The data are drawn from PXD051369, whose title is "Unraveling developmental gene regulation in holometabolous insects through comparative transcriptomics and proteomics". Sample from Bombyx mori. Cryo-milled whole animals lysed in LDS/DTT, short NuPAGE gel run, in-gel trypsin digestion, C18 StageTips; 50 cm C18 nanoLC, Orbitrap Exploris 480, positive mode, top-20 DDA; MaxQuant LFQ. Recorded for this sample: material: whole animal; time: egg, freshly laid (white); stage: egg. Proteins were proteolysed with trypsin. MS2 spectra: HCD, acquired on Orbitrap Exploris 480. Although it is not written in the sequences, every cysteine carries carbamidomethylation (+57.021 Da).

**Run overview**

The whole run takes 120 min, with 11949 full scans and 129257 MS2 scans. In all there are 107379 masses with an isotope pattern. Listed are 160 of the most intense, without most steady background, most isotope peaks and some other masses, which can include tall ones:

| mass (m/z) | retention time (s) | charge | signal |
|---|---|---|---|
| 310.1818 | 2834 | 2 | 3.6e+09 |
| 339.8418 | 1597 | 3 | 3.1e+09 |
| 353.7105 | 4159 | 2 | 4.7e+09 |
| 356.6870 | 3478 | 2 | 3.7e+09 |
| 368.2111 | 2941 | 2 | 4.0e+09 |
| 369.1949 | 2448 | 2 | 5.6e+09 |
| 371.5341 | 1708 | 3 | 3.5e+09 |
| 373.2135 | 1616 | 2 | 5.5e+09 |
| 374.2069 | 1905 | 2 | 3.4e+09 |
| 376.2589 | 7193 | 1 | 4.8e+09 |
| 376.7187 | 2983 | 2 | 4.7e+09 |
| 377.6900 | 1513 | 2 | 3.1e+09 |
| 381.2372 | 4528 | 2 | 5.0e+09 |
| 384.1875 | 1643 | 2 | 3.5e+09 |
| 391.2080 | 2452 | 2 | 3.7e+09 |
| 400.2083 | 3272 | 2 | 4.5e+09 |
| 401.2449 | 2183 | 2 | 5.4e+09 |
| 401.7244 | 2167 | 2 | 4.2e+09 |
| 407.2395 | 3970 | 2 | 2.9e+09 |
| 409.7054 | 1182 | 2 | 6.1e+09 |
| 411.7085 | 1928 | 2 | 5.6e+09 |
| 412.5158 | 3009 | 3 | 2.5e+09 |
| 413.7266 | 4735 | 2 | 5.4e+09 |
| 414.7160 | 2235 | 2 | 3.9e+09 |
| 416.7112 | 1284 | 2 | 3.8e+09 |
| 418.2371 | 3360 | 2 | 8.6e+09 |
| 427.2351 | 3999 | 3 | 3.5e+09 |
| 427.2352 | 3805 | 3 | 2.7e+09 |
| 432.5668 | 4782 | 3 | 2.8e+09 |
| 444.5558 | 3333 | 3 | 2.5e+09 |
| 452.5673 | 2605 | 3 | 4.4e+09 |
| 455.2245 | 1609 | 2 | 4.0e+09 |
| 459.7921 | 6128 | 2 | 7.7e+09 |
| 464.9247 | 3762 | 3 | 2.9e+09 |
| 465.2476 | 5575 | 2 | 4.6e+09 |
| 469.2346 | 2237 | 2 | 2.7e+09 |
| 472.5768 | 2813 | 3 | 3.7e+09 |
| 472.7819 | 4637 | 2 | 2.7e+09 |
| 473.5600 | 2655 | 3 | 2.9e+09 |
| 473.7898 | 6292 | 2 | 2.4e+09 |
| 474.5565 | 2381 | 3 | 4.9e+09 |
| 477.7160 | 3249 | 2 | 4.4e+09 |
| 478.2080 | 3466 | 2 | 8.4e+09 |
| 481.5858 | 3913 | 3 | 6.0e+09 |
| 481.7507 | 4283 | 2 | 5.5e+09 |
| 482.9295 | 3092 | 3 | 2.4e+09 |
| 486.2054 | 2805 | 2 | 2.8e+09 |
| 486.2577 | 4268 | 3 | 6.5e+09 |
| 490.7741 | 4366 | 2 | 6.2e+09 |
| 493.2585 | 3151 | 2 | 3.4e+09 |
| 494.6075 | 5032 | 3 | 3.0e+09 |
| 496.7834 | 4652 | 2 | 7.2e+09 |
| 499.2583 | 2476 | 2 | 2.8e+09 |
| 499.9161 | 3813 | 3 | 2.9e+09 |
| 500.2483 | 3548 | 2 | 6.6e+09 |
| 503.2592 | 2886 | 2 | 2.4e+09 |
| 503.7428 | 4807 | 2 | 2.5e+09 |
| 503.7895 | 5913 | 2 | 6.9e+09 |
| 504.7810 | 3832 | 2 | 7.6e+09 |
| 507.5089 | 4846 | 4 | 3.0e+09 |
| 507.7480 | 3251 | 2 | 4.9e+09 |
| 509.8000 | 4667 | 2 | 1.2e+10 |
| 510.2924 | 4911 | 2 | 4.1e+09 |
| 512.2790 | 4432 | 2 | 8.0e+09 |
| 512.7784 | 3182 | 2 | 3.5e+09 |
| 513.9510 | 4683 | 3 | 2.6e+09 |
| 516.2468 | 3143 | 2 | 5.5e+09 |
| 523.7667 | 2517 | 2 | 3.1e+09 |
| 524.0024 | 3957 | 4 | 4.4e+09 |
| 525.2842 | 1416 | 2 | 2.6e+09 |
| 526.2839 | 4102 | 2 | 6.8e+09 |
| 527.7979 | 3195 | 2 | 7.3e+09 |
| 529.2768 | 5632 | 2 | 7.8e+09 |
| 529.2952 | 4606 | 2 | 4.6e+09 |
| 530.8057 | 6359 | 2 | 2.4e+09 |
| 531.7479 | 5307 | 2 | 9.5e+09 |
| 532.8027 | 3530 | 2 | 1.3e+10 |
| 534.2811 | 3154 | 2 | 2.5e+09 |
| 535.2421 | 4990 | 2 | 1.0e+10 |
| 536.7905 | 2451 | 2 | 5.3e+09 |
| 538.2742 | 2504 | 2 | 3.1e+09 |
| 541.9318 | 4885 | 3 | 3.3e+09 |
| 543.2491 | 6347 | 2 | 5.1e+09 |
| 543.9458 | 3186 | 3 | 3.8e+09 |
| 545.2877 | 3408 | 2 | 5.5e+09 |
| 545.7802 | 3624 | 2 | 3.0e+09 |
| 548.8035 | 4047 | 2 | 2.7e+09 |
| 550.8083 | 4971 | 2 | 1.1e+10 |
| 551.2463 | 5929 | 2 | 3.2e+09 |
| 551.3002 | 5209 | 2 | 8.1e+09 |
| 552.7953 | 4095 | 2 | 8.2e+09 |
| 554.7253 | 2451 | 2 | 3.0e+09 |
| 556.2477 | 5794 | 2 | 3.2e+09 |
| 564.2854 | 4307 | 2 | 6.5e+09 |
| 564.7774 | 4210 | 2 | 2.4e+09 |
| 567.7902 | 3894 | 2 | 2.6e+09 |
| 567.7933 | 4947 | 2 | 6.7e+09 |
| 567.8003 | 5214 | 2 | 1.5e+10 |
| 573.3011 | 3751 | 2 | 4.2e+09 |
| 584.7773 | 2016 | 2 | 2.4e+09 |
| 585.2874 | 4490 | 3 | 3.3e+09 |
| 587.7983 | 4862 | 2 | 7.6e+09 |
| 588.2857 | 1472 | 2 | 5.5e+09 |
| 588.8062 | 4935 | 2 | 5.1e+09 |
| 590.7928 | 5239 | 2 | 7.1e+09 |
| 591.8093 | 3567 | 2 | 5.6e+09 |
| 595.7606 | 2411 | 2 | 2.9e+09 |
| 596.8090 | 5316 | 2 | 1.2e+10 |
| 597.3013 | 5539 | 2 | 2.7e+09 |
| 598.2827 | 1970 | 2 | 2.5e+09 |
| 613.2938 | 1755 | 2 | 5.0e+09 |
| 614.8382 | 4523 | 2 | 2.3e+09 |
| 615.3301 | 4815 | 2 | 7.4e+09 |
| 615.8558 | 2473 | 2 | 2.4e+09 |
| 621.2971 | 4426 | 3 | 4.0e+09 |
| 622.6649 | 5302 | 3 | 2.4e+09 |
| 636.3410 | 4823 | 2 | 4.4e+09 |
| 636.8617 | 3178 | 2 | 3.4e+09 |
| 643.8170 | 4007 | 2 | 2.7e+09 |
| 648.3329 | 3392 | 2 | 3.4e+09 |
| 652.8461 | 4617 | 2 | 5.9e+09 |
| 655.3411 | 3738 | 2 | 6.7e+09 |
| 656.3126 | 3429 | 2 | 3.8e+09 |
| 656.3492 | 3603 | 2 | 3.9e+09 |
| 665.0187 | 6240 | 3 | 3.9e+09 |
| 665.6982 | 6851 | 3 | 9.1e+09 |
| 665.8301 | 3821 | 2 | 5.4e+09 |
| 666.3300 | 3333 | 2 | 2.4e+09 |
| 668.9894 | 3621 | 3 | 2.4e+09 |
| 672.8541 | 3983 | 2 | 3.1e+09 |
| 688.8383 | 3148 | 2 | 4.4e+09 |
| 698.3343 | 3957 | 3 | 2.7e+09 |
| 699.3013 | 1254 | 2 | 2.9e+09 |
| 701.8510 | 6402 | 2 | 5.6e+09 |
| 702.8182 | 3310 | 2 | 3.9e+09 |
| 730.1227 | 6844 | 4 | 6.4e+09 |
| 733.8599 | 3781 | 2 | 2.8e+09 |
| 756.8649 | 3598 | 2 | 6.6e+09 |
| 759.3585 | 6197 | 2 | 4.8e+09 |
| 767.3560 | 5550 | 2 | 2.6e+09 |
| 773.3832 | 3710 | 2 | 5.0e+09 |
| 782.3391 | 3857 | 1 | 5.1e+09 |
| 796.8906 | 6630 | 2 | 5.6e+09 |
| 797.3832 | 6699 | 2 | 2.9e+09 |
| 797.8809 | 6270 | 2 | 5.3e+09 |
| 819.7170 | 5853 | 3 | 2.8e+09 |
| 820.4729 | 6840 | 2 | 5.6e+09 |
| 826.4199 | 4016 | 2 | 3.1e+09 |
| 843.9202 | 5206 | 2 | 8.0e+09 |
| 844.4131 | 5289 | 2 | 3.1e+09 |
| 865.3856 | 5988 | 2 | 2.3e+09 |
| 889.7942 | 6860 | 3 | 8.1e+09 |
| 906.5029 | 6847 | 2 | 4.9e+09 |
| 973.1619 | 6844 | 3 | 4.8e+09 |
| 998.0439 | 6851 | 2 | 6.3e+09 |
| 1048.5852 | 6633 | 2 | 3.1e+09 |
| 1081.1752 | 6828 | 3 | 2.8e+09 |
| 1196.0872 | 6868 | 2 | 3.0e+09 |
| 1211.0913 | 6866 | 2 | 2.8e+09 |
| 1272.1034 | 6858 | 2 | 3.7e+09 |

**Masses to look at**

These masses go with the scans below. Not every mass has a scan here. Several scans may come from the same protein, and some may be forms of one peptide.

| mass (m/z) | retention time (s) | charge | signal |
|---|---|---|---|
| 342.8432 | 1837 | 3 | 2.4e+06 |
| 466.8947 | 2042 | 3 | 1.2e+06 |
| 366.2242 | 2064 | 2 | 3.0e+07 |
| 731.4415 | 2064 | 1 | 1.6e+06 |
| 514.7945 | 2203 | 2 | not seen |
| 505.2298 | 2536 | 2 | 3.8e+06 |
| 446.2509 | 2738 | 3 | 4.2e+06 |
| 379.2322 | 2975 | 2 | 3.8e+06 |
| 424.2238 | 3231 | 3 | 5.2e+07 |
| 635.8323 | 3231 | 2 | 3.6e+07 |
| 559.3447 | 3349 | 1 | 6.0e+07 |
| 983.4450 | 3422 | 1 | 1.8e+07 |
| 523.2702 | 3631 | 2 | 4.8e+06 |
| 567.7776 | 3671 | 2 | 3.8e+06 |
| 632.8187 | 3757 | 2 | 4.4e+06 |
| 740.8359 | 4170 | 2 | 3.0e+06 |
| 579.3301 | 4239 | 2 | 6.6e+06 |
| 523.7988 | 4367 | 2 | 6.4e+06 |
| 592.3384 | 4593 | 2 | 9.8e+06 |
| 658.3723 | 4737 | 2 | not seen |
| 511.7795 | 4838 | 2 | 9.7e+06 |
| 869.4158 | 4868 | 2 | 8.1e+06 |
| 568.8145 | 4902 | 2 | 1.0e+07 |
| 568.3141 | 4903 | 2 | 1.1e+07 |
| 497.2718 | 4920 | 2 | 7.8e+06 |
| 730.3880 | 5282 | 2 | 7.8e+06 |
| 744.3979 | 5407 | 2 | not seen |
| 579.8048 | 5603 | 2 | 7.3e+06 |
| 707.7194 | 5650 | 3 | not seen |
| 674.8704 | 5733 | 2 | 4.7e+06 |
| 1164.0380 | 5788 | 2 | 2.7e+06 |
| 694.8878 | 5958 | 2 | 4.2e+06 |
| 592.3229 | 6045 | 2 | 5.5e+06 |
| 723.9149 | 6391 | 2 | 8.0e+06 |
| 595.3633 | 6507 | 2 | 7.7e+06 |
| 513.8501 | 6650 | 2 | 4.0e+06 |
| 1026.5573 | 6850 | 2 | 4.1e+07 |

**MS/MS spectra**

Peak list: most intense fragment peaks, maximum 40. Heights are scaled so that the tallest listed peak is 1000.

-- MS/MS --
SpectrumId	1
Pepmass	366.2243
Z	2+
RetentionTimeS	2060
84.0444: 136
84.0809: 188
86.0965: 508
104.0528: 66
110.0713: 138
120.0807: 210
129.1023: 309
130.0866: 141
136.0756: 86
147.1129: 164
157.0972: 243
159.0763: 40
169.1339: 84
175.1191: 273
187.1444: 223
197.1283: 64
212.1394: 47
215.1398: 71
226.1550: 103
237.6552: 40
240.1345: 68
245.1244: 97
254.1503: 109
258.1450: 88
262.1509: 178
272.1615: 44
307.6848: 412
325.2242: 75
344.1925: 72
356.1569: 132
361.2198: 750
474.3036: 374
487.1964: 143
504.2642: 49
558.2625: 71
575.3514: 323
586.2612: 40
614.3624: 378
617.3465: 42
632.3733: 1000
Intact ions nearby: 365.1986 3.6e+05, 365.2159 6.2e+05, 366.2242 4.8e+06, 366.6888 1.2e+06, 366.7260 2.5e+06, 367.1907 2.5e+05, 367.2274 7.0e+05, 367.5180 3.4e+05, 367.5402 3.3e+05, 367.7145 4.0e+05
Possible peptides:
1. VGTIVSR, probability 0.99
From: Small ribosomal subunit protein eS4 (RpS4, Q5UAP0)
Assignments: Imm-L/I (86.10); a2 (129.10); b2 (157.10); int GT (159.08); y1 (175.12); int TI-CO (187.14); int TI-H2O (197.13); int TI (215.14); y4++ (237.66); b3-H2O (240.13); y2-NH3 (245.12); int GTI-H2O (254.15); b3 (258.15); y2 (262.15); int GTI (272.16); y6-H2O++ (307.68); y3-NH3 (344.19); y3 (361.22); y4 (474.30); y5 (575.35); y6-H2O (614.36); y6 (632.37)

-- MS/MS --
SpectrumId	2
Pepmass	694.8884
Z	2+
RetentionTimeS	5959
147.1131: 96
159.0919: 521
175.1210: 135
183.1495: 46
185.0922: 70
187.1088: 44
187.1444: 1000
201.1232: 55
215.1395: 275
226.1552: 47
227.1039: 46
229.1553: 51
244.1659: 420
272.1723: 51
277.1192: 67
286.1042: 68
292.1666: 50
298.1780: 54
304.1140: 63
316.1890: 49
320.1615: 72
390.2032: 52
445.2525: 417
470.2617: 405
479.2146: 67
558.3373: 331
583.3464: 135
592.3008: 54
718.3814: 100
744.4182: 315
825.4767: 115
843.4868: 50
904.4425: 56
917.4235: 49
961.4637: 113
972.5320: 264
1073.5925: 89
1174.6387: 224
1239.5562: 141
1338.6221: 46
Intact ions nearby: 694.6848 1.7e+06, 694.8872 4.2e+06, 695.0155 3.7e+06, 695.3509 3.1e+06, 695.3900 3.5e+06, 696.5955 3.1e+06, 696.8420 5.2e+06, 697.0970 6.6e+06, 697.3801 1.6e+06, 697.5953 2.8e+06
Possible peptides:
1. TITTFEILPEPK, probability 0.99
From: glutamate synthase (NADH) (751838, A0A8R2R3A0)
Assignments: y1 (147.11); a2 (187.14); b2 (215.14); y2-H2O (226.16); int PE (227.10); y2 (244.17); int FE (277.12); b3-H2O (298.18); b3 (316.19); int FEI (390.20); y4 (470.26); int TTFE (479.21); y5 (583.35); y7 (825.48); y9 (1073.59); y10 (1174.64)

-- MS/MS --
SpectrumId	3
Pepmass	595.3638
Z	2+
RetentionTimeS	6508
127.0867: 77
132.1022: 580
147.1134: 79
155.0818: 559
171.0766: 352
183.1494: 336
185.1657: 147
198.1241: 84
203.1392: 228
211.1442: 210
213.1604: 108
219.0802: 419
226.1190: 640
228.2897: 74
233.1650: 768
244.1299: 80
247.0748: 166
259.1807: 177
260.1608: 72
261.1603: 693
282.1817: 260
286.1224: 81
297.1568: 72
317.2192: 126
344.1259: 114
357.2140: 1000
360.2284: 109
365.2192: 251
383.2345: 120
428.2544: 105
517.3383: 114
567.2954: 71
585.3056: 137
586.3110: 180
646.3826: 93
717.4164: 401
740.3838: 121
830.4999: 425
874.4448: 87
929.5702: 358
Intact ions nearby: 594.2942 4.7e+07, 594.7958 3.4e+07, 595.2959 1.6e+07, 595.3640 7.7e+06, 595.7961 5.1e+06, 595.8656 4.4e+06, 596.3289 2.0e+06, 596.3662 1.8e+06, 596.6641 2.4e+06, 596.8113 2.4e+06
Possible peptides:
1. FLVLAESLGLK, probability 0.99
From: glutamate synthase (NADH) (751838, A0A8R2R3A0)
Assignments: y1 (147.11); a2 (233.17); b2 (261.16); y3 (317.22); b3 (360.23); y5 (517.34); y6 (646.38); y7 (717.42); y8 (830.50); y9 (929.57)

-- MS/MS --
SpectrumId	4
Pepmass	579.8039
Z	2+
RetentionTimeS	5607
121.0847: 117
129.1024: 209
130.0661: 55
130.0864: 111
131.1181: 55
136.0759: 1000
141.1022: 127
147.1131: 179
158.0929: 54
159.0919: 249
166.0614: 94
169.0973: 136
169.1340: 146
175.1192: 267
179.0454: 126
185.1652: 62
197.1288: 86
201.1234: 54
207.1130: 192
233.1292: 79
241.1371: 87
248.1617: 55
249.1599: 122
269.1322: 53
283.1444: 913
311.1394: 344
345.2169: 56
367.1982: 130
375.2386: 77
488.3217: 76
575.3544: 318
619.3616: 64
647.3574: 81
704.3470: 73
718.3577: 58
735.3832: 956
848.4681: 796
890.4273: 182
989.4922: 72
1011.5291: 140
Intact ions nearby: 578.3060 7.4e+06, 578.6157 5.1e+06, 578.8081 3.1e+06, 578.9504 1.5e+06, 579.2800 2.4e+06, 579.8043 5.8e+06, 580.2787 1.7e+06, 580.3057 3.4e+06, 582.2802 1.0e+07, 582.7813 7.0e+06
Possible peptides:
1. FYICSLSLR, probability 0.99
From: glutamate synthase (NADH) (751838, A0A8R2R3A0)
Assignments: Imm-Y (136.08); y1-NH3 (158.09); y1 (175.12); int SL (201.12); a2 (283.14); b2 (311.14); y3 (375.24); y4 (488.32); y5 (575.35); y6-NH3 (718.36); y6 (735.38); y7 (848.47); y8 (1011.53)

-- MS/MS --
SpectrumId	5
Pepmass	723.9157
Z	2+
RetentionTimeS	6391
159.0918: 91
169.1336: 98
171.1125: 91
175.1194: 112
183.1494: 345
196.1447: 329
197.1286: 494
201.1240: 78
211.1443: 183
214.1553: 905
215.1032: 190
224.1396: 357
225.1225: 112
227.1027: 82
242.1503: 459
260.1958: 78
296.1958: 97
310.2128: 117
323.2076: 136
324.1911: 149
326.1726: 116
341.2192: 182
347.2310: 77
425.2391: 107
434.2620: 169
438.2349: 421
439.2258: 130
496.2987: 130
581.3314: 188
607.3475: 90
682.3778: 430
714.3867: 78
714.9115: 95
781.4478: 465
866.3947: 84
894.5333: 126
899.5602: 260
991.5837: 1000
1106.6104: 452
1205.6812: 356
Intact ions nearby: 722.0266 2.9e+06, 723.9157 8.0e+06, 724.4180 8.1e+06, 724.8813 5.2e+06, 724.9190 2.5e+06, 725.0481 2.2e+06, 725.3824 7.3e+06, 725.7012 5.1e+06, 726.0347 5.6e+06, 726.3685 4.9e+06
Possible peptides:
1. QLVDPIVTFSSIK, probability 0.99
From: Thioredoxin domain-containing protein (A0A8R2AG19)
Assignments: int PI-CO (183.15); int VT (201.12); int PI (211.14); a2 (214.16); int VD (215.10); b2-H2O (224.14); b2-NH3 (225.12); b2 (242.15); y2 (260.20); int PIV (310.21); b3-H2O (323.21); b3-NH3 (324.19); int DPI (326.17); b3 (341.22); y3 (347.23); int LVDP (425.24); y4 (434.26); b4-H2O (438.23); y9++ (496.30); y5 (581.33); y6 (682.38); prec-H2O++ (714.91); y7 (781.45); y8 (894.53); y9 (991.58); y10 (1106.61); y11 (1205.68)

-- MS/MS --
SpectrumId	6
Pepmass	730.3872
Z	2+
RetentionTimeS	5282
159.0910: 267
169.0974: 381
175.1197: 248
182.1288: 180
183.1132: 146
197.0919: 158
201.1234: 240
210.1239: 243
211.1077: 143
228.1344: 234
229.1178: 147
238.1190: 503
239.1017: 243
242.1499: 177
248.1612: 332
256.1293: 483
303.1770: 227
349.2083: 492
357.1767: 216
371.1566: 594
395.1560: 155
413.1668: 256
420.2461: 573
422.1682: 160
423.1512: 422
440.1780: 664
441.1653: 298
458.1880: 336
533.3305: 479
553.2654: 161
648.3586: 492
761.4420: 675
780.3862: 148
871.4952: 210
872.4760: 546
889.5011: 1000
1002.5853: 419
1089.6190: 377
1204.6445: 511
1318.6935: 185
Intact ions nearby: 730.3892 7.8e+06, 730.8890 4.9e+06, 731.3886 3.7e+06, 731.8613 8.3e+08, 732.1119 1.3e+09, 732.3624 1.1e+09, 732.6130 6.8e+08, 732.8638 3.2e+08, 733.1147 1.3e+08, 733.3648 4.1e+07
Possible peptides:
1. (ac)-VNDSIQLDIATTK, probability 0.80
From: Small ribosomal subunit protein eS4 (RpS4, Q5UAP0), if the peptide is right
Assignments: int SI-H2O (183.11); int SI (201.12); a2 (228.13); int LD (229.12); b2-H2O (238.12); b2-NH3 (239.10); int IQ (242.15); y2 (248.16); b2 (256.13); y3 (349.21); int QLD (357.18); b3 (371.16); y4 (420.25); b4-H2O (440.18); b4-NH3 (441.17); b4 (458.19); y5 (533.33); b5-H2O (553.27); y6 (648.36); y7 (761.44); y8-H2O (871.50); y8-NH3 (872.48); y8 (889.50); y9 (1002.59); y10 (1089.62); y11 (1204.64); y12 (1318.69)

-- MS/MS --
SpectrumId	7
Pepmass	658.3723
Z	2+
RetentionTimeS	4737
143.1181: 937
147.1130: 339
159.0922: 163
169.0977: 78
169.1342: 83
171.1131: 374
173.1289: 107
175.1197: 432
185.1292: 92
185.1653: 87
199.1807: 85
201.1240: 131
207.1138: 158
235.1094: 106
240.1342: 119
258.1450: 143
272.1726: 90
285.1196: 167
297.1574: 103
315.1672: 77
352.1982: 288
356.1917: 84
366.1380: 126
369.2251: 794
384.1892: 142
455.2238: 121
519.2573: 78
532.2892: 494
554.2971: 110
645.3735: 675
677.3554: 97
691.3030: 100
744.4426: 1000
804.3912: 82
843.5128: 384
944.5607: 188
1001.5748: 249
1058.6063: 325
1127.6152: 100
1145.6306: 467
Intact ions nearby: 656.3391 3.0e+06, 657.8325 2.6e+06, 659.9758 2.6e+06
Possible peptides:
1. GLSGGTVVIYPPR, probability 0.99
From: glutamate synthase (NADH) (751838, A0A8R2R3A0)
Assignments: a2 (143.12); b2 (171.11); int LS-CO (173.13); y1 (175.12); int LS (201.12); b3-H2O (240.13); b3 (258.15); y2 (272.17); b4-H2O (297.16); b4 (315.17); y3-NH3 (352.20); y3 (369.23); b6-H2O (455.22); y4 (532.29); b7-H2O (554.30); y5 (645.37); y6 (744.44); y7 (843.51); y8 (944.56); y9 (1001.57); y10 (1058.61); y11-H2O (1127.62); y11 (1145.63)

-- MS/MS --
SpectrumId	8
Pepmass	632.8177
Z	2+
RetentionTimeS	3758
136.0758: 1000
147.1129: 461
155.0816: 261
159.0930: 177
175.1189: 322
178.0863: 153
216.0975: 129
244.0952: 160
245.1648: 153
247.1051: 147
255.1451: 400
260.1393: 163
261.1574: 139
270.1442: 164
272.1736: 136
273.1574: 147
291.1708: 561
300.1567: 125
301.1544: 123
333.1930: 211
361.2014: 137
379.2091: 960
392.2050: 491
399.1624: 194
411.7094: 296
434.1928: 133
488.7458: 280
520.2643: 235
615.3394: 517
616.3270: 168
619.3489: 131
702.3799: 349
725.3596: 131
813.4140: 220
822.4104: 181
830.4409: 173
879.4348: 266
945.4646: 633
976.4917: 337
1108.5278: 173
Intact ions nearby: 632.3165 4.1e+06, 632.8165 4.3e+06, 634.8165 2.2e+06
Possible peptides:
1. SSLPGPGGVIHEN as its M+1 isotope, probability 0.75
From: glutamate synthase (NADH) (751838, A0A8R2R3A0), if the peptide is right
Assignments: y2-H2O (244.10); b3-H2O (270.14); y3 (399.16); y8++ (411.71); y10++ (488.75); y7 (725.36); y8 (822.41); y9 (879.43); y10 (976.49)

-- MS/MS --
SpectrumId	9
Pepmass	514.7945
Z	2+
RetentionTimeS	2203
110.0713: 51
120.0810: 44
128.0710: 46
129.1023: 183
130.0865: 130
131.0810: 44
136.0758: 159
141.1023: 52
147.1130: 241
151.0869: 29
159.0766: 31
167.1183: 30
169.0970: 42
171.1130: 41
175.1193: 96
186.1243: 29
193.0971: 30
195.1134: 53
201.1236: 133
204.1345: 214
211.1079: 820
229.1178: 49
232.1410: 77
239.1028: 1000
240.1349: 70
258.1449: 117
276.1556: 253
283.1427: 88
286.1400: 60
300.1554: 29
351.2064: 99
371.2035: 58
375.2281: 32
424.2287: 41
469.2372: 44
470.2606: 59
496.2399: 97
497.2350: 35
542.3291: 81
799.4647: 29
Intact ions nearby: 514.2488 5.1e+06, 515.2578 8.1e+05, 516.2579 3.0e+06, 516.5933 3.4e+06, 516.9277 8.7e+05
Possible peptides:
1. DIEKPGQLK as its M+1 isotope, probability 0.45
From: Thioredoxin domain-containing protein (A0A8R2AG19), if the peptide is right
Assignments: y1-H2O (129.10); y1-NH3 (130.09); y1 (147.11); a2 (201.12); b2-H2O (211.11); b2 (229.12); int PGQ (283.14); b4-NH3 (469.24); y5 (542.33); y7 (799.46)

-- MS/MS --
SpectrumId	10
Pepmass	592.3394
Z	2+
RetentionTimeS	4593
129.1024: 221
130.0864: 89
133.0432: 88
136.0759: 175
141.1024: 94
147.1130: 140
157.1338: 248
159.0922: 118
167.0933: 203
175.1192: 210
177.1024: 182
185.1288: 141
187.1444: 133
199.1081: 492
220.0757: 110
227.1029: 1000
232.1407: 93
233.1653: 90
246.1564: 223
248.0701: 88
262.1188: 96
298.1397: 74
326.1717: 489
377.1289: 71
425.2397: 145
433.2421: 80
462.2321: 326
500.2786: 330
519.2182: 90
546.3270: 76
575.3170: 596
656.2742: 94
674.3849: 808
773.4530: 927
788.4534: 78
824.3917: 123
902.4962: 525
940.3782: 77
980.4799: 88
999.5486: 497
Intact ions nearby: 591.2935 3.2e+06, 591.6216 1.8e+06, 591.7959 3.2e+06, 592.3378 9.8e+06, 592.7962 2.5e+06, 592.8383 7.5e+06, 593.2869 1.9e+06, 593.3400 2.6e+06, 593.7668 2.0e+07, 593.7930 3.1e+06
Possible peptides:
1. IAPEVVLSEAR, probability 0.99
From: Cold shock domain-containing protein E1 (A0A8R1WPQ7)
Assignments: a2 (157.13); y1 (175.12); b2 (185.13); int PE-CO (199.11); int PE (227.10); y2 (246.16); int APE (298.14); int PEV (326.17); int PEVV (425.24); y4 (462.23); y9++ (500.28); y5 (575.32); y6 (674.38); y7 (773.45); y8 (902.50); y9 (999.55)

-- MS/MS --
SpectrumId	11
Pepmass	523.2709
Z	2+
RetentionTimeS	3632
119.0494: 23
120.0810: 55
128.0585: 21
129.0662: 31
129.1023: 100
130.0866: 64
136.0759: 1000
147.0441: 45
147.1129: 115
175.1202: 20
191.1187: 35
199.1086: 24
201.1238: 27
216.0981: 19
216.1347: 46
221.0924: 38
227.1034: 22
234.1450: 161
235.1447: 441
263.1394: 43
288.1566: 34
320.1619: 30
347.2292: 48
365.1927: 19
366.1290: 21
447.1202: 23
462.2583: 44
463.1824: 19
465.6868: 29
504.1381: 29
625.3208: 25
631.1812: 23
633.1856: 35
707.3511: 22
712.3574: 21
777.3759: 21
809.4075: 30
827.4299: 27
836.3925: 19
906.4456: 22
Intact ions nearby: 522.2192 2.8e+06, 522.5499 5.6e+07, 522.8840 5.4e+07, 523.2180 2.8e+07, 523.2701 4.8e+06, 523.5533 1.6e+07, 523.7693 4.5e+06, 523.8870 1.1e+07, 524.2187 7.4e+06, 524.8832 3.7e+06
Possible peptides: no confident match

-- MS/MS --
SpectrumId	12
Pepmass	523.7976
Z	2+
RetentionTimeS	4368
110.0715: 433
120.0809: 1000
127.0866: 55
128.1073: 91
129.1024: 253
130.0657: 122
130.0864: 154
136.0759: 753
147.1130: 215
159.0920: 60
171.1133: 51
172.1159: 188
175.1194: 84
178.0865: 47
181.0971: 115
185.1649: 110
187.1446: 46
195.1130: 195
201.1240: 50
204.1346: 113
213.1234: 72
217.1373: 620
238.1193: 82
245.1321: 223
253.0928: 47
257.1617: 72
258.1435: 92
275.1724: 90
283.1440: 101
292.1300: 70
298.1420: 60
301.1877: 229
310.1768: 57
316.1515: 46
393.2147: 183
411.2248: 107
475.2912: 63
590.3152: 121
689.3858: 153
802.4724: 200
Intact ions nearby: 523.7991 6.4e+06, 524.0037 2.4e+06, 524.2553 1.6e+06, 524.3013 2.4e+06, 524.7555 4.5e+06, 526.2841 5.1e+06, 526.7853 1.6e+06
Possible peptides:
1. MLLVDTVQK, probability 0.99
From: glutamate synthase (NADH) (751838, A0A8R2R3A0)
Assignments: y1-H2O (129.10); y1-NH3 (130.09); y1 (147.11); a2 (217.14); b2 (245.13); y2-H2O (257.16); y2-NH3 (258.14); y2 (275.17); int VDT-H2O (298.14); int VDT (316.15); y4 (475.29); y5 (590.32); y6 (689.39); y7 (802.47)

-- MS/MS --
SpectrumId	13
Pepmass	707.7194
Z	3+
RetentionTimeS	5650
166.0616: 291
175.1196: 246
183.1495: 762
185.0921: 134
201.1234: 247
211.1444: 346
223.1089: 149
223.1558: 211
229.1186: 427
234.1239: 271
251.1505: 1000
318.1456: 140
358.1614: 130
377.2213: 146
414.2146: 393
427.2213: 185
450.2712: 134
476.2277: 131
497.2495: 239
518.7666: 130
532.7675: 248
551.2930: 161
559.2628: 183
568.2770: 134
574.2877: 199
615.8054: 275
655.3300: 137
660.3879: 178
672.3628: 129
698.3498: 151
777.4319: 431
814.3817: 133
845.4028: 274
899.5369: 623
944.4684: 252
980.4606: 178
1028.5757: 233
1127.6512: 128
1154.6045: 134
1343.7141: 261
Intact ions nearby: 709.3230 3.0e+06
Possible peptides:
1. LDEPIPISEVEPASEIVKR, probability 0.90
From: glutamate synthase (NADH) (751838, A0A8R2R3A0)
Assignments: y1 (175.12); a2 (201.12); b2 (229.12); b3 (358.16); int PISE (427.22); y8++ (450.27); int PISEVE (655.33); y12++ (672.36); y14++ (777.43); y8 (899.54); y9 (1028.58); y10 (1127.65); y12 (1343.71)

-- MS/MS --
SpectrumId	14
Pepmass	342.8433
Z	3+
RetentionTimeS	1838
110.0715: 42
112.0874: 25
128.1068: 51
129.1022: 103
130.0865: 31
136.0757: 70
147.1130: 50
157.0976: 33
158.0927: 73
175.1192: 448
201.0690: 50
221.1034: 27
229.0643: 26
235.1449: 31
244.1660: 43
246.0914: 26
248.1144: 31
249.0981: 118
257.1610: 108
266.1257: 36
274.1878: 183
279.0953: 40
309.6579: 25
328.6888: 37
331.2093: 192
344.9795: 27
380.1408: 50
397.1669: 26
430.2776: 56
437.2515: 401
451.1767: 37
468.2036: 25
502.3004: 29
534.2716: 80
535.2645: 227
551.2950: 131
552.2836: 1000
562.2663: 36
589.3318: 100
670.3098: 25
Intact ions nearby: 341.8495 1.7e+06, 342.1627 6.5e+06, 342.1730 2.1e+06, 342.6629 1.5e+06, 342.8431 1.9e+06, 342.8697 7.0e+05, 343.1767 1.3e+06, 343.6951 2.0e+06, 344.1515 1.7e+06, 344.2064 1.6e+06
Possible peptides:
1. QHMAEVGVR, probability 0.99
From: glutamate synthase (NADH) (751838, A0A8R2R3A0)
Assignments: Imm-H (110.07); Imm-R-NH3 (112.09); y1-NH3 (158.09); y1 (175.12); b2-H2O (248.11); b2-NH3 (249.10); y2-NH3 (257.16); b2 (266.13); y2 (274.19); y3 (331.21); b3-NH3 (380.14); b3 (397.17); y4 (430.28); b4-NH3 (451.18); b4 (468.20)

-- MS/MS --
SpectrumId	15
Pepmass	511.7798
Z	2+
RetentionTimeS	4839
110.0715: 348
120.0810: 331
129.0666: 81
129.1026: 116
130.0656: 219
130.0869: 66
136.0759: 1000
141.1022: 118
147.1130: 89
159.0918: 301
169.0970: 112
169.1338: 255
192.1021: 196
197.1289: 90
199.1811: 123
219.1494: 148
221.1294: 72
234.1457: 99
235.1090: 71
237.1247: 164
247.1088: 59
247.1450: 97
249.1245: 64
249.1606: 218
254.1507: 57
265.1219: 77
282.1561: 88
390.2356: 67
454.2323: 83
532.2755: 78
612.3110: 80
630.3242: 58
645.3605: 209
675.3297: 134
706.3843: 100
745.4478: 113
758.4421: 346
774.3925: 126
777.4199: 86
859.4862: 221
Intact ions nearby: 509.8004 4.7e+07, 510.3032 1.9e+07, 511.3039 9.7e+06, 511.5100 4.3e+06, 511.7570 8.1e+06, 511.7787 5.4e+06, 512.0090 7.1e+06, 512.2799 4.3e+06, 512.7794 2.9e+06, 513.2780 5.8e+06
Possible peptides:
1. YTLLRDEL, probability 0.80
From: Thioredoxin domain-containing protein (A0A8R2AG19), if the peptide is right
Assignments: Imm-Y (136.08); a2 (237.12); b2-H2O (247.11); b2 (265.12); y4 (532.28); y5 (645.36); y6 (758.44); y7 (859.49)

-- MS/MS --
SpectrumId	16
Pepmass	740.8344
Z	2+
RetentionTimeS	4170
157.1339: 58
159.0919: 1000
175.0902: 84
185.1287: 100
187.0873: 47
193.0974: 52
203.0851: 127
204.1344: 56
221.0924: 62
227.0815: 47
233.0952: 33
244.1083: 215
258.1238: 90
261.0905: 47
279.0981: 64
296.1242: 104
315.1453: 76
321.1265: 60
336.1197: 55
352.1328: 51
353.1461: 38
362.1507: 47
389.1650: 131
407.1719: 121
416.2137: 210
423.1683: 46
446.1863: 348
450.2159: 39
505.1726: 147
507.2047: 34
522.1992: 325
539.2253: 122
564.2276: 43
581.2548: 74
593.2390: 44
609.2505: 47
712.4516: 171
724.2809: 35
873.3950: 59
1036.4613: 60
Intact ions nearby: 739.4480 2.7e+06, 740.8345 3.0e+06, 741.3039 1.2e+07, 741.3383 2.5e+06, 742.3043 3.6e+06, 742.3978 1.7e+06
Possible peptides:
1. IAMEYGDDGLPDGK, probability 0.90
From: glutamate synthase (NADH) (751838, A0A8R2R3A0)
Assignments: a2 (157.13); b2 (185.13); y2 (204.13); y4 (416.21); y9 (873.40); y10 (1036.46)

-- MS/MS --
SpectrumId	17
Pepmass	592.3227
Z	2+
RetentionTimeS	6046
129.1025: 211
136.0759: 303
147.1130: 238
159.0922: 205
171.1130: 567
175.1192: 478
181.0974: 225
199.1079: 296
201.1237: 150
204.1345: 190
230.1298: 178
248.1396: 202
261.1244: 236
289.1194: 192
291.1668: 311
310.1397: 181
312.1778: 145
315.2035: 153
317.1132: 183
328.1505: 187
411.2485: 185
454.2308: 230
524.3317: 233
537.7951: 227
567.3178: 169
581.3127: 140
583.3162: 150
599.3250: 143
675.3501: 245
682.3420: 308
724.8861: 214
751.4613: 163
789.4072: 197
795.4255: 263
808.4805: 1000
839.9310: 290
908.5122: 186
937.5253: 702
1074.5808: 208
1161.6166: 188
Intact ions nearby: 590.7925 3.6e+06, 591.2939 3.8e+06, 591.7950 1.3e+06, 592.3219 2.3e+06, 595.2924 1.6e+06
Possible peptides:
1. QFLLDLYSGK, probability 0.99
From: Thioredoxin domain-containing protein (A0A8R2AG19)
Assignments: y1-H2O (129.10); Imm-Y (136.08); y1 (147.11); y2 (204.13); a2 (248.14); y3 (291.17); y4 (454.23); y5 (567.32); prec-H2O++ (583.32); b5-H2O (599.33); y6 (682.34); y7 (795.43); y8 (908.51)

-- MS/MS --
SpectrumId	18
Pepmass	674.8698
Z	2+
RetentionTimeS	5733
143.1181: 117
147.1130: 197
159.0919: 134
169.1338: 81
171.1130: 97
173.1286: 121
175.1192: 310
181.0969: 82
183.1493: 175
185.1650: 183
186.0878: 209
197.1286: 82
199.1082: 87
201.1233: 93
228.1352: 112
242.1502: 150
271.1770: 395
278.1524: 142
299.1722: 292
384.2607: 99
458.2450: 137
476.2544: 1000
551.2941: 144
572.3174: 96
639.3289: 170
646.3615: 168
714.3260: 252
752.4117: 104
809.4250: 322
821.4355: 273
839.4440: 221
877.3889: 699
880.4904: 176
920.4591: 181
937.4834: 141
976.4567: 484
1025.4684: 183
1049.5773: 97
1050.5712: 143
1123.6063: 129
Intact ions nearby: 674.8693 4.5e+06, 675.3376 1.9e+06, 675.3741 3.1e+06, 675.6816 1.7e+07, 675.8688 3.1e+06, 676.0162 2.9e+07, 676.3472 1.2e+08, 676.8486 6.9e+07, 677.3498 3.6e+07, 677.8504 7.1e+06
Possible peptides:
1. AGGLLQYGIPTMK, probability 0.99
From: glutamate synthase (NADH) (751838, A0A8R2R3A0)
Assignments: y1 (147.11); b3 (186.09); int GGL (228.14); a4 (271.18); y2 (278.15); b4 (299.17); y4-H2O (458.25); y4 (476.25); y5-NH3 (572.32); y6 (646.36); y7 (809.43); y8-NH3 (920.46); y8 (937.48); y9 (1050.57)

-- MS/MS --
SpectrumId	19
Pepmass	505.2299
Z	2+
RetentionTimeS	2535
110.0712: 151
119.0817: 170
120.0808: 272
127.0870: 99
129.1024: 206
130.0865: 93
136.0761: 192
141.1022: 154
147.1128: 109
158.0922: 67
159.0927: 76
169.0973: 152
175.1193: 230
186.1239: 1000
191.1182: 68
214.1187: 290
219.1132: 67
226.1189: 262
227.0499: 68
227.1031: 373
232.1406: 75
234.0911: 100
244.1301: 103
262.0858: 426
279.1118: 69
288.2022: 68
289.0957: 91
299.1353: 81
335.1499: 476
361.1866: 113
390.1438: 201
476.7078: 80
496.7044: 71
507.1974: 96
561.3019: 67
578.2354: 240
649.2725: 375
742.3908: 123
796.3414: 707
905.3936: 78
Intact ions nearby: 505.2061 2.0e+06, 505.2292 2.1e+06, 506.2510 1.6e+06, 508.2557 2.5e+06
Possible peptides:
1. NVFAAGDCR, probability 0.99
From: glutamate synthase (NADH) (751838, A0A8R2R3A0)
Assignments: Imm-F (120.08); y1-NH3 (158.09); y1 (175.12); a2 (186.12); int FA-CO (191.12); b2 (214.12); int FA (219.11); y2 (335.15); b3 (361.19); y4 (507.20); y5 (578.24); y6 (649.27); y7 (796.34)

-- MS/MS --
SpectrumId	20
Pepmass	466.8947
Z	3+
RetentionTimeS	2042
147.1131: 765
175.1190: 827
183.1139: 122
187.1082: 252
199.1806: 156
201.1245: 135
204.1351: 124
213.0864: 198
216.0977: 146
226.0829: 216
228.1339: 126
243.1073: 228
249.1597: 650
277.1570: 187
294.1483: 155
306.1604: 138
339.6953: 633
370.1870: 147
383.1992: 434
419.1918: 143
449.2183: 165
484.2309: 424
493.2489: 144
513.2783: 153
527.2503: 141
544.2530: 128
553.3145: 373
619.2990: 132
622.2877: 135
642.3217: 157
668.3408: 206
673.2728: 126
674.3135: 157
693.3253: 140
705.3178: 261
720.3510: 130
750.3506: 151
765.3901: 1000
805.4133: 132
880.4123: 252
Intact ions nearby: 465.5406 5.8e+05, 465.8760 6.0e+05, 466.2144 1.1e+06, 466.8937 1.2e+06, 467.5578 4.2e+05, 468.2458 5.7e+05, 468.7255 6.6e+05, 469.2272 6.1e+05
Possible peptides:
1. YLNQDPDYSKR, probability 0.99
From: glutamate synthase (NADH) (751838, A0A8R2R3A0)
Assignments: y1 (175.12); a2 (249.16); b2 (277.16); y6++ (383.20); y4 (553.31); y5 (668.34); y6 (765.39); y7 (880.41)

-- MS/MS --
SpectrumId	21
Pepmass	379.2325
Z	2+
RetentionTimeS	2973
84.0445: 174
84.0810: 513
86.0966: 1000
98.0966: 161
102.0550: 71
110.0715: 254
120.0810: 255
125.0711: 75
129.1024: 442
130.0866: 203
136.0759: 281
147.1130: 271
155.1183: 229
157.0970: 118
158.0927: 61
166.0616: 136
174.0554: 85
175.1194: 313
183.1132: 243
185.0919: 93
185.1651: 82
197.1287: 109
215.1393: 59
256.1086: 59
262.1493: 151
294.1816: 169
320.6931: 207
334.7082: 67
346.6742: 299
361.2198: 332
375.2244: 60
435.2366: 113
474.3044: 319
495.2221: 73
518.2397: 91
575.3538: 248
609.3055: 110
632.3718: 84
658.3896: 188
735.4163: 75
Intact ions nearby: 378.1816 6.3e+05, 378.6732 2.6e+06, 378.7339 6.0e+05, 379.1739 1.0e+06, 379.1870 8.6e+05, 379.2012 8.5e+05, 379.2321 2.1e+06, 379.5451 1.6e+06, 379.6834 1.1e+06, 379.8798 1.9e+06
Against scan 1, the neutral mass is about 26.02 Da heavier. The peaks in common include scan 1's y1, y2, y3, y4, y5 and y6. Shifted by that mass: that scan's b2 to 183.11.
Possible peptides:
1. (+26)-VGTIVSR, probability 0.85
From: Small ribosomal subunit protein eS4 (RpS4, Q5UAP0)
Assignments: Imm-L/I (86.10); a1 (98.10); a2 (155.12); y1-NH3 (158.09); y1 (175.12); b2 (183.11); y2 (262.15); y3 (361.22); y4 (474.30); y5 (575.35); y6 (632.37)

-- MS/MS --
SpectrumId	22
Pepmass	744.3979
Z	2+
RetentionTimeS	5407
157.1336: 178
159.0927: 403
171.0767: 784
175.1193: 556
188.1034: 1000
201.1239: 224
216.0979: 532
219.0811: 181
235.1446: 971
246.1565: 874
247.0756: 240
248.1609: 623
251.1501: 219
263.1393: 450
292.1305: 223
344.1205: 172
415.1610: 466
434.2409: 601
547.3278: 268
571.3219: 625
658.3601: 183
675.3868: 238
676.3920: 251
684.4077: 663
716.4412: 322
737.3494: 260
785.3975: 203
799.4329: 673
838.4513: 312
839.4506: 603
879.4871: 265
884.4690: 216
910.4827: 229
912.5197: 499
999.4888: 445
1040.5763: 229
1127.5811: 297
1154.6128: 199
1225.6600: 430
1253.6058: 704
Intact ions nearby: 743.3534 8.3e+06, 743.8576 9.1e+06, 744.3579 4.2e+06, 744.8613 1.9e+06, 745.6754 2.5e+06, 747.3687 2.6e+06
Possible peptides:
1. YVANQLDLPLDAR, probability 0.99
From: glutamate synthase (NADH) (751838, A0A8R2R3A0)
Assignments: y1 (175.12); a2 (235.14); y2 (246.16); b2 (263.14); y5 (571.32); y6 (684.41); y7 (799.43); y8 (912.52); y9 (1040.58); y10 (1154.61); y11 (1225.66)

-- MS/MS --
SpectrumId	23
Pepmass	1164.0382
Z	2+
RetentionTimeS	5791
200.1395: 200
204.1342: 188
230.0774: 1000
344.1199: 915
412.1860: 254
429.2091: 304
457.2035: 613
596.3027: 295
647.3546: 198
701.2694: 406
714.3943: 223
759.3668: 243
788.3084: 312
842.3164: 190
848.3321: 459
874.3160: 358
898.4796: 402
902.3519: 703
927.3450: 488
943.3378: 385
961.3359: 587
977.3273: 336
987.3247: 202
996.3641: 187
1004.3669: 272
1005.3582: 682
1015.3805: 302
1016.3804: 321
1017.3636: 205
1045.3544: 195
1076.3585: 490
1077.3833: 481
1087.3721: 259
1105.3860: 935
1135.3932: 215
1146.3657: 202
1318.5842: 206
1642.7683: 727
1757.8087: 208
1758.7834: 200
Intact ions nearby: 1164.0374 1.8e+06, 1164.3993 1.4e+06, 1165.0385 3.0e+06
Possible peptides:
1. NDNILDPNLTDDDIYSAYQK, probability 0.90
From: glutamate synthase (NADH) (751838, A0A8R2R3A0)
Assignments: b2 (230.08); b3 (344.12); a4 (429.21); b4 (457.20); y5 (596.30); y6 (759.37); y11 (1318.58); y14 (1642.77); y15 (1757.81)

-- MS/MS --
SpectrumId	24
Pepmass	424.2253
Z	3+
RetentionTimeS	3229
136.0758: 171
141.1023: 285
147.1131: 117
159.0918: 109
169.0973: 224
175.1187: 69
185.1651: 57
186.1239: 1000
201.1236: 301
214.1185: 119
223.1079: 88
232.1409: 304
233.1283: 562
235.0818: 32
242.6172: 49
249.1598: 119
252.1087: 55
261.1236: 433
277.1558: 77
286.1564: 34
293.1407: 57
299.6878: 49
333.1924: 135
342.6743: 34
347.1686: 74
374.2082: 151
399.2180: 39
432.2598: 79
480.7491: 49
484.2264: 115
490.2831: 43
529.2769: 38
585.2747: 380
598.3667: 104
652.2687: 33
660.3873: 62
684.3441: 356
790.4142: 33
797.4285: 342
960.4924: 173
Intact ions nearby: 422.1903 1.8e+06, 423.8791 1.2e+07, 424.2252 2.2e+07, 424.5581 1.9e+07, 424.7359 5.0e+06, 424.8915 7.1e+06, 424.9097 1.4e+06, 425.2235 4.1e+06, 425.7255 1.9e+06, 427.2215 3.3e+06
Possible peptides:
1. NVPYLVTHDGR, probability 0.90
From: Small ribosomal subunit protein eS4 (RpS4, Q5UAP0)
Assignments: Imm-Y (136.08); y1 (175.12); a2 (186.12); int VT (201.12); b2 (214.12); y2 (232.14); int PY-CO (233.13); y4++ (242.62); int YL-CO (249.16); int PY (261.12); int YL (277.16); y5++ (293.14); y6++ (342.67); y3 (347.17); int PYL (374.21); y7++ (399.22); y8++ (480.75); y4 (484.23); y9++ (529.28); y5 (585.27); y6 (684.34); y7 (797.43); y8 (960.49)

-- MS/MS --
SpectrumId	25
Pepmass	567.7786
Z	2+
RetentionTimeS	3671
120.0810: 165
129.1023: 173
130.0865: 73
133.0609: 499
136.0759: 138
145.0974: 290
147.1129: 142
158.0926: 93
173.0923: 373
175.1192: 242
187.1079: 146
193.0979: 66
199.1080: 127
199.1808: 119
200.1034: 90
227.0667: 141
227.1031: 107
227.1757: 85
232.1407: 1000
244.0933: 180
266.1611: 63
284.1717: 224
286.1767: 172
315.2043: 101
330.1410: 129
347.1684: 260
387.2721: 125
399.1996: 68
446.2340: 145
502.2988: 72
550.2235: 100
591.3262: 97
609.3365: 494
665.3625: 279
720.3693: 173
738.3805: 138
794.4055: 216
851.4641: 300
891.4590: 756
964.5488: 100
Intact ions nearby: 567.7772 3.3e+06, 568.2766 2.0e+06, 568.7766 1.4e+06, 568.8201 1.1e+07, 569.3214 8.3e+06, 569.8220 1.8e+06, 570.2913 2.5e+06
Possible peptides:
1. DQPEYDVIR, probability 0.90
From: Thioredoxin domain-containing protein (A0A8R2AG19)
Assignments: Imm-Y (136.08); y1-NH3 (158.09); y1 (175.12); b2-NH3 (227.07); b2 (244.09); y3 (387.27); y7++ (446.23); y4 (502.30); y5 (665.36); y6 (794.41); y7 (891.46)

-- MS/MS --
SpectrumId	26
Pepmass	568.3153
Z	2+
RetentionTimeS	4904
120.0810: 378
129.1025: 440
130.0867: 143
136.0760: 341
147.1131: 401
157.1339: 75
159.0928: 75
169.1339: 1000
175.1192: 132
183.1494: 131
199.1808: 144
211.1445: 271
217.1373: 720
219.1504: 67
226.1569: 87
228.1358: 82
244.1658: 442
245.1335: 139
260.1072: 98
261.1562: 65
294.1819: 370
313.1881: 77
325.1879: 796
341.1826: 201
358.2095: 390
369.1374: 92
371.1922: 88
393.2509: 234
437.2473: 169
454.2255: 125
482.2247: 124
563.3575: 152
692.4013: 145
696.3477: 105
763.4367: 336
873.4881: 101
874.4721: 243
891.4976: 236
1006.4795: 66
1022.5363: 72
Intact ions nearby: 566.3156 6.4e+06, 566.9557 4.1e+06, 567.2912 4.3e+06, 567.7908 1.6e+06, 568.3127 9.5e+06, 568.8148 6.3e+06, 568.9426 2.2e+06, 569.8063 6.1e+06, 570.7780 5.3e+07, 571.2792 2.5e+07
Possible peptides:
1. LMQAEGIVFK, probability 0.99
From: glutamate synthase (NADH) (751838, A0A8R2R3A0)
Assignments: Imm-F (120.08); y1-H2O (129.10); y1-NH3 (130.09); y1 (147.11); a2 (217.14); b2 (245.13); int MQ (260.11); y2 (294.18); int AEGI (371.19); y3 (393.25); y8-H2O++ (437.25); y5 (563.36); y6 (692.40); y7 (763.44); y8-H2O (873.49); y8-NH3 (874.47); y8 (891.50); y9 (1022.54)

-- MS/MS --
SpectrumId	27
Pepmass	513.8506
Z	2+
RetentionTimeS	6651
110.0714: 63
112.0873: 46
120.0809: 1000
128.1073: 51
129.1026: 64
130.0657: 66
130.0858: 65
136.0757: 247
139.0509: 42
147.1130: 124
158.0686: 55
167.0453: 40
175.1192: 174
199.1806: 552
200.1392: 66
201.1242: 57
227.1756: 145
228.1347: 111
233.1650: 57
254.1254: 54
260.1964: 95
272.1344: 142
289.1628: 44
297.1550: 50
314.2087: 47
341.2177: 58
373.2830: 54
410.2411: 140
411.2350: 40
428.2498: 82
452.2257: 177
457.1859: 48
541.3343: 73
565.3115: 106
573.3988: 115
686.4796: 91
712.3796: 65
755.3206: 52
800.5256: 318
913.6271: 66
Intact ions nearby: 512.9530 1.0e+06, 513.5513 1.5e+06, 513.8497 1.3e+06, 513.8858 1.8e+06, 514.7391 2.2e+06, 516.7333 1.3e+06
Possible peptides:
1. LLNLSLILK, probability 0.99
From: glutamate synthase (NADH) (751838, A0A8R2R3A0)
Assignments: y1-H2O (129.10); y1-NH3 (130.09); y1 (147.11); a2 (199.18); b2 (227.18); y2 (260.20); int LSL (314.21); b3 (341.22); y3 (373.28); int LNLS (428.25); b5 (541.33); y5 (573.40); y6 (686.48); y7 (800.53)

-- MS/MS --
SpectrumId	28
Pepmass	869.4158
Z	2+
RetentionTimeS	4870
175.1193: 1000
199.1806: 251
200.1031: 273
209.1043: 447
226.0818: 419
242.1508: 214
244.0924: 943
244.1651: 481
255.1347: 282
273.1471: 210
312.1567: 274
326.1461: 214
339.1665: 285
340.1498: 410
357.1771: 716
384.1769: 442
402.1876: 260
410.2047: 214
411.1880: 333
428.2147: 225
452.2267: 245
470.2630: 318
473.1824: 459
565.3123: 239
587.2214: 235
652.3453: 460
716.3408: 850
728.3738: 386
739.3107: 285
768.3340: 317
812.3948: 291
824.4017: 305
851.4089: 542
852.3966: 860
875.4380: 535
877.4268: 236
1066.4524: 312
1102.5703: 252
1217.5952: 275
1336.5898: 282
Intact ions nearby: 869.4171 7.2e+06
Possible peptides:
1. HAMTYGDCVDSLVLR as its M+1 isotope, probability 0.25
2. DQLLDNIMMYWAPK, probability 0.15
From: glutamate synthase (NADH) (751838, A0A8R2R3A0), if the peptide is right
Assignments (top candidate): y1 (175.12); b2 (209.10); b3 (340.15)

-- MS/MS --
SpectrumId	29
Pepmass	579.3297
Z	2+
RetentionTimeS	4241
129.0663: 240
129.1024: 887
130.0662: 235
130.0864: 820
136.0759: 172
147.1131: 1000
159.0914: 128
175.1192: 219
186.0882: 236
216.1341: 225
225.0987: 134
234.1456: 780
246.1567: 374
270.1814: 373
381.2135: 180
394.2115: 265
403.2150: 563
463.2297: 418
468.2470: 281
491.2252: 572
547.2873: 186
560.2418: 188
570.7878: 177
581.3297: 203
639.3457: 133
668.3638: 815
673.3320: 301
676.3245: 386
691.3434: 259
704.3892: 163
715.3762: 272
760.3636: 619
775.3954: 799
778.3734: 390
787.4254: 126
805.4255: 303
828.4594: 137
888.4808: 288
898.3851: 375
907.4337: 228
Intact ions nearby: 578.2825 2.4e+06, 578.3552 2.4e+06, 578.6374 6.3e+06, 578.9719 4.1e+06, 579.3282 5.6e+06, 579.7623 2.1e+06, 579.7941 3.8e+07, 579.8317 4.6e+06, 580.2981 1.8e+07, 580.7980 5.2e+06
Possible peptides:
1. VGLIVETAEAR, probability 0.99
From: glutamate synthase (NADH) (751838, A0A8R2R3A0)
Assignments: a2 (129.10); y1 (175.12); y2 (246.16); b3 (270.18); y5 (547.29); y6 (676.32); y7 (775.40); y8 (888.48)

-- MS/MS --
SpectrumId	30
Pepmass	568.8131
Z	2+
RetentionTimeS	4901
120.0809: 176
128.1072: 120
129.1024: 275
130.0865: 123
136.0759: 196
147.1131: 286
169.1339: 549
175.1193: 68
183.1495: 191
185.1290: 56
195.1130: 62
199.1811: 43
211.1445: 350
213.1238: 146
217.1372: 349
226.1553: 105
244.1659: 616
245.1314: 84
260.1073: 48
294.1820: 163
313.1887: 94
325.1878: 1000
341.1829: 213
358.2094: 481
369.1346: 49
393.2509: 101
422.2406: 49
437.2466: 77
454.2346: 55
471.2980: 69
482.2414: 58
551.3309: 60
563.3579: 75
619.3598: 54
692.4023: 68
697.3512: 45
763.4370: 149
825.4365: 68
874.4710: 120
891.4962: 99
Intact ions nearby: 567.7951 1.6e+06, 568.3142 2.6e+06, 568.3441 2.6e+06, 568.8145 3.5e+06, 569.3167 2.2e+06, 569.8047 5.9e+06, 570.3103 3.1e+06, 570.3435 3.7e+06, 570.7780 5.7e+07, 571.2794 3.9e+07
Possible peptides:
1. LMQAEGIVFK as its M+1 isotope, probability 0.99
From: glutamate synthase (NADH) (751838, A0A8R2R3A0)
Assignments: Imm-F (120.08); y1-H2O (129.10); y1-NH3 (130.09); y1 (147.11); a2 (217.14); b2 (245.13); y2 (294.18); y3 (393.25); y8-H2O++ (437.25); y5 (563.36); y6 (692.40); y7 (763.44); y8-NH3 (874.47); y8 (891.50)

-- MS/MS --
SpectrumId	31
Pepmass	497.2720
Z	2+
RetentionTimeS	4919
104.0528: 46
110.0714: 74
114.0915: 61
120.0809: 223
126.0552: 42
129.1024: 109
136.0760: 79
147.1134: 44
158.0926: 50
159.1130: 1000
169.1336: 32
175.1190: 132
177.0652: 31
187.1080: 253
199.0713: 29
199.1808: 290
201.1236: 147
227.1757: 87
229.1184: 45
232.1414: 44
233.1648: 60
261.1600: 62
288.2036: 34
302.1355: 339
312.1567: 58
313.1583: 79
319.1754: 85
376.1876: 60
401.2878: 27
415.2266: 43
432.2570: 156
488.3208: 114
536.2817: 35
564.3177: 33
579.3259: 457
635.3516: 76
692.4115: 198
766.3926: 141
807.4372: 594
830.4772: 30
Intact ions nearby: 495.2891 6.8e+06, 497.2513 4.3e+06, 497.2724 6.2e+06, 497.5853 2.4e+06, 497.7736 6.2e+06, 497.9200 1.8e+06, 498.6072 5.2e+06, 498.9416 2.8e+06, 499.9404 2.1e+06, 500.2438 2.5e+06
Possible peptides:
1. SVDIFLSGR, probability 0.99
From: glutamate synthase (NADH) (751838, A0A8R2R3A0)
Assignments: Imm-F (120.08); y1-NH3 (158.09); a2 (159.11); y1 (175.12); b2 (187.11); int LS (201.12); int DI (229.12); y2 (232.14); int IF-CO (233.16); int IF (261.16); b3 (302.14); y3 (319.18); int DIF (376.19); y4 (432.26); y5 (579.33); y6 (692.41); y7 (807.44)

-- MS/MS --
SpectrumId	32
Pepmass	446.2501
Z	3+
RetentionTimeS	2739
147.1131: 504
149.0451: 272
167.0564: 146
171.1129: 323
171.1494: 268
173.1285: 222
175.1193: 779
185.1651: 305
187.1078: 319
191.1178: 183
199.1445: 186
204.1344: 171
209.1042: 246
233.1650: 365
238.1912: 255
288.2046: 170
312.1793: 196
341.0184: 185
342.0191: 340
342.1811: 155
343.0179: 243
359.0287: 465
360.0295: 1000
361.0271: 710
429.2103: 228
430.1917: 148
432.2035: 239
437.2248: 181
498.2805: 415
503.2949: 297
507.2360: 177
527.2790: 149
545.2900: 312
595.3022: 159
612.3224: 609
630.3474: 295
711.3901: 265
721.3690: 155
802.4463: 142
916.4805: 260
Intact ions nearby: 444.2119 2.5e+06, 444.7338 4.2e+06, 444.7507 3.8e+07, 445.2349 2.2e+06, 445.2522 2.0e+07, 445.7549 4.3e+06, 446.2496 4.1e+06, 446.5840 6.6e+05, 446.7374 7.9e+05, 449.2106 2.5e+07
Possible peptides:
1. VLAHNGEINTLR, probability 0.99
From: glutamate synthase (NADH) (751838, A0A8R2R3A0)
Assignments: y1 (175.12); a2 (185.17); y2 (288.20); y4 (503.29); y9++ (527.28); b7 (721.37); y7 (802.45); y8 (916.48)

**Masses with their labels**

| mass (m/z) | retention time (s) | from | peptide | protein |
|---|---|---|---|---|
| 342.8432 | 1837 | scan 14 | QHMAEVGVR | glutamate synthase (NADH) (A0A8R2R3A0) |
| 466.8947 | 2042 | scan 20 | YLNQDPDYSKR | glutamate synthase (NADH) (A0A8R2R3A0) |
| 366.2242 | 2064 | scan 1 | VGTIVSR | RpS4 |
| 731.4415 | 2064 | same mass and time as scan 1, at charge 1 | VGTIVSR | RpS4 |
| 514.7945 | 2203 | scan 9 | DIEKPGQLK as its M+1 isotope (only a guess) | Thioredoxin domain-containing protein (A0A8R2AG19), if the peptide is right |
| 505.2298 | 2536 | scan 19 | NVFAAGDCR | glutamate synthase (NADH) (A0A8R2R3A0) |
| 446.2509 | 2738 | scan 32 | VLAHNGEINTLR | glutamate synthase (NADH) (A0A8R2R3A0) |
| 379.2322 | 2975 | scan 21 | (+26)-VGTIVSR | RpS4 |
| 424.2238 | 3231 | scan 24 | NVPYLVTHDGR | RpS4 |
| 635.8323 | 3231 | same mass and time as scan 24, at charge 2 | NVPYLVTHDGR | RpS4 |
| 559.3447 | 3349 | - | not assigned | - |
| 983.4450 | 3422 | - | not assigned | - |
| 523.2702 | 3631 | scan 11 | not assigned | - |
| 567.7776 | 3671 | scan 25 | DQPEYDVIR | Thioredoxin domain-containing protein (A0A8R2AG19) |
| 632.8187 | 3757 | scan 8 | SSLPGPGGVIHEN as its M+1 isotope (uncertain) | glutamate synthase (NADH) (A0A8R2R3A0), if the peptide is right |
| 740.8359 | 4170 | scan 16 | IAMEYGDDGLPDGK | glutamate synthase (NADH) (A0A8R2R3A0) |
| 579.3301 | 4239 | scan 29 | VGLIVETAEAR | glutamate synthase (NADH) (A0A8R2R3A0) |
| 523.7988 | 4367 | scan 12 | MLLVDTVQK | glutamate synthase (NADH) (A0A8R2R3A0) |
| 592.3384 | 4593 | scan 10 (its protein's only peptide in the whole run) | IAPEVVLSEAR | Cold shock domain-containing protein E1 (A0A8R1WPQ7) (rests on one peptide) |
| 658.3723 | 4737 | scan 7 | GLSGGTVVIYPPR | glutamate synthase (NADH) (A0A8R2R3A0) |
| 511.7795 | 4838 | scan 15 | YTLLRDEL (uncertain) | Thioredoxin domain-containing protein (A0A8R2AG19), if the peptide is right |
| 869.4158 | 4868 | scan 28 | HAMTYGDCVDSLVLR as its M+1 isotope (only a guess) | glutamate synthase (NADH) (A0A8R2R3A0), if the peptide is right |
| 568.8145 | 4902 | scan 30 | LMQAEGIVFK as its M+1 isotope | glutamate synthase (NADH) (A0A8R2R3A0) |
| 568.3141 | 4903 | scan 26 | LMQAEGIVFK | glutamate synthase (NADH) (A0A8R2R3A0) |
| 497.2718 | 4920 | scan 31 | SVDIFLSGR | glutamate synthase (NADH) (A0A8R2R3A0) |
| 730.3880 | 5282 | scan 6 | (ac)-VNDSIQLDIATTK (uncertain) | RpS4, if the peptide is right |
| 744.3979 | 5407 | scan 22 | YVANQLDLPLDAR | glutamate synthase (NADH) (A0A8R2R3A0) |
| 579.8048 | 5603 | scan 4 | FYICSLSLR | glutamate synthase (NADH) (A0A8R2R3A0) |
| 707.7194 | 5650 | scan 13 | LDEPIPISEVEPASEIVKR | glutamate synthase (NADH) (A0A8R2R3A0) |
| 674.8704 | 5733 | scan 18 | AGGLLQYGIPTMK | glutamate synthase (NADH) (A0A8R2R3A0) |
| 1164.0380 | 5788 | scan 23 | NDNILDPNLTDDDIYSAYQK | glutamate synthase (NADH) (A0A8R2R3A0) |
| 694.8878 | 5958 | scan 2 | TITTFEILPEPK | glutamate synthase (NADH) (A0A8R2R3A0) |
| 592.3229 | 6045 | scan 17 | QFLLDLYSGK | Thioredoxin domain-containing protein (A0A8R2AG19) |
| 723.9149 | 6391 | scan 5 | QLVDPIVTFSSIK | Thioredoxin domain-containing protein (A0A8R2AG19) |
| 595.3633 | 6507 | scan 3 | FLVLAESLGLK | glutamate synthase (NADH) (A0A8R2R3A0) |
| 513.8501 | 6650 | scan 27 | LLNLSLILK | glutamate synthase (NADH) (A0A8R2R3A0) |
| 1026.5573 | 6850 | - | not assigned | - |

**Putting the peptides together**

- Scans 1, 21 and 24: 2 peptides of Small ribosomal subunit protein eS4 (RpS4, Q5UAP0). These scans cover residues 135-145 and 192-198 of its 263 residues. Scan 6 may belong here too.
- Scans 2, 3, 4, 7, 12, 13, 14, 16, 18, 19, 20, 22, 23, 26, 27, 29, 30, 31 and 32: 18 peptides of glutamate synthase (NADH) (751838, A0A8R2R3A0). These scans cover residues 112-122, 184-192, 244-255, 408-416, 668-678, 708-727, 866-884, 926-936, 1180-1188, 1213-1221, 1287-1300, 1337-1349, 1727-1739, 1751-1760, 1861-1872, 1970-1982, 1999-2007 and 2026-2034 of its 2047 residues. Scans 8 and 28 may belong here too.
- Scans 5, 17 and 25: 3 peptides of Thioredoxin domain-containing protein (A0A8R2AG19). These scans cover residues 144-156, 176-184 and 354-363 of its 410 residues. Scans 9 and 15 may belong here too.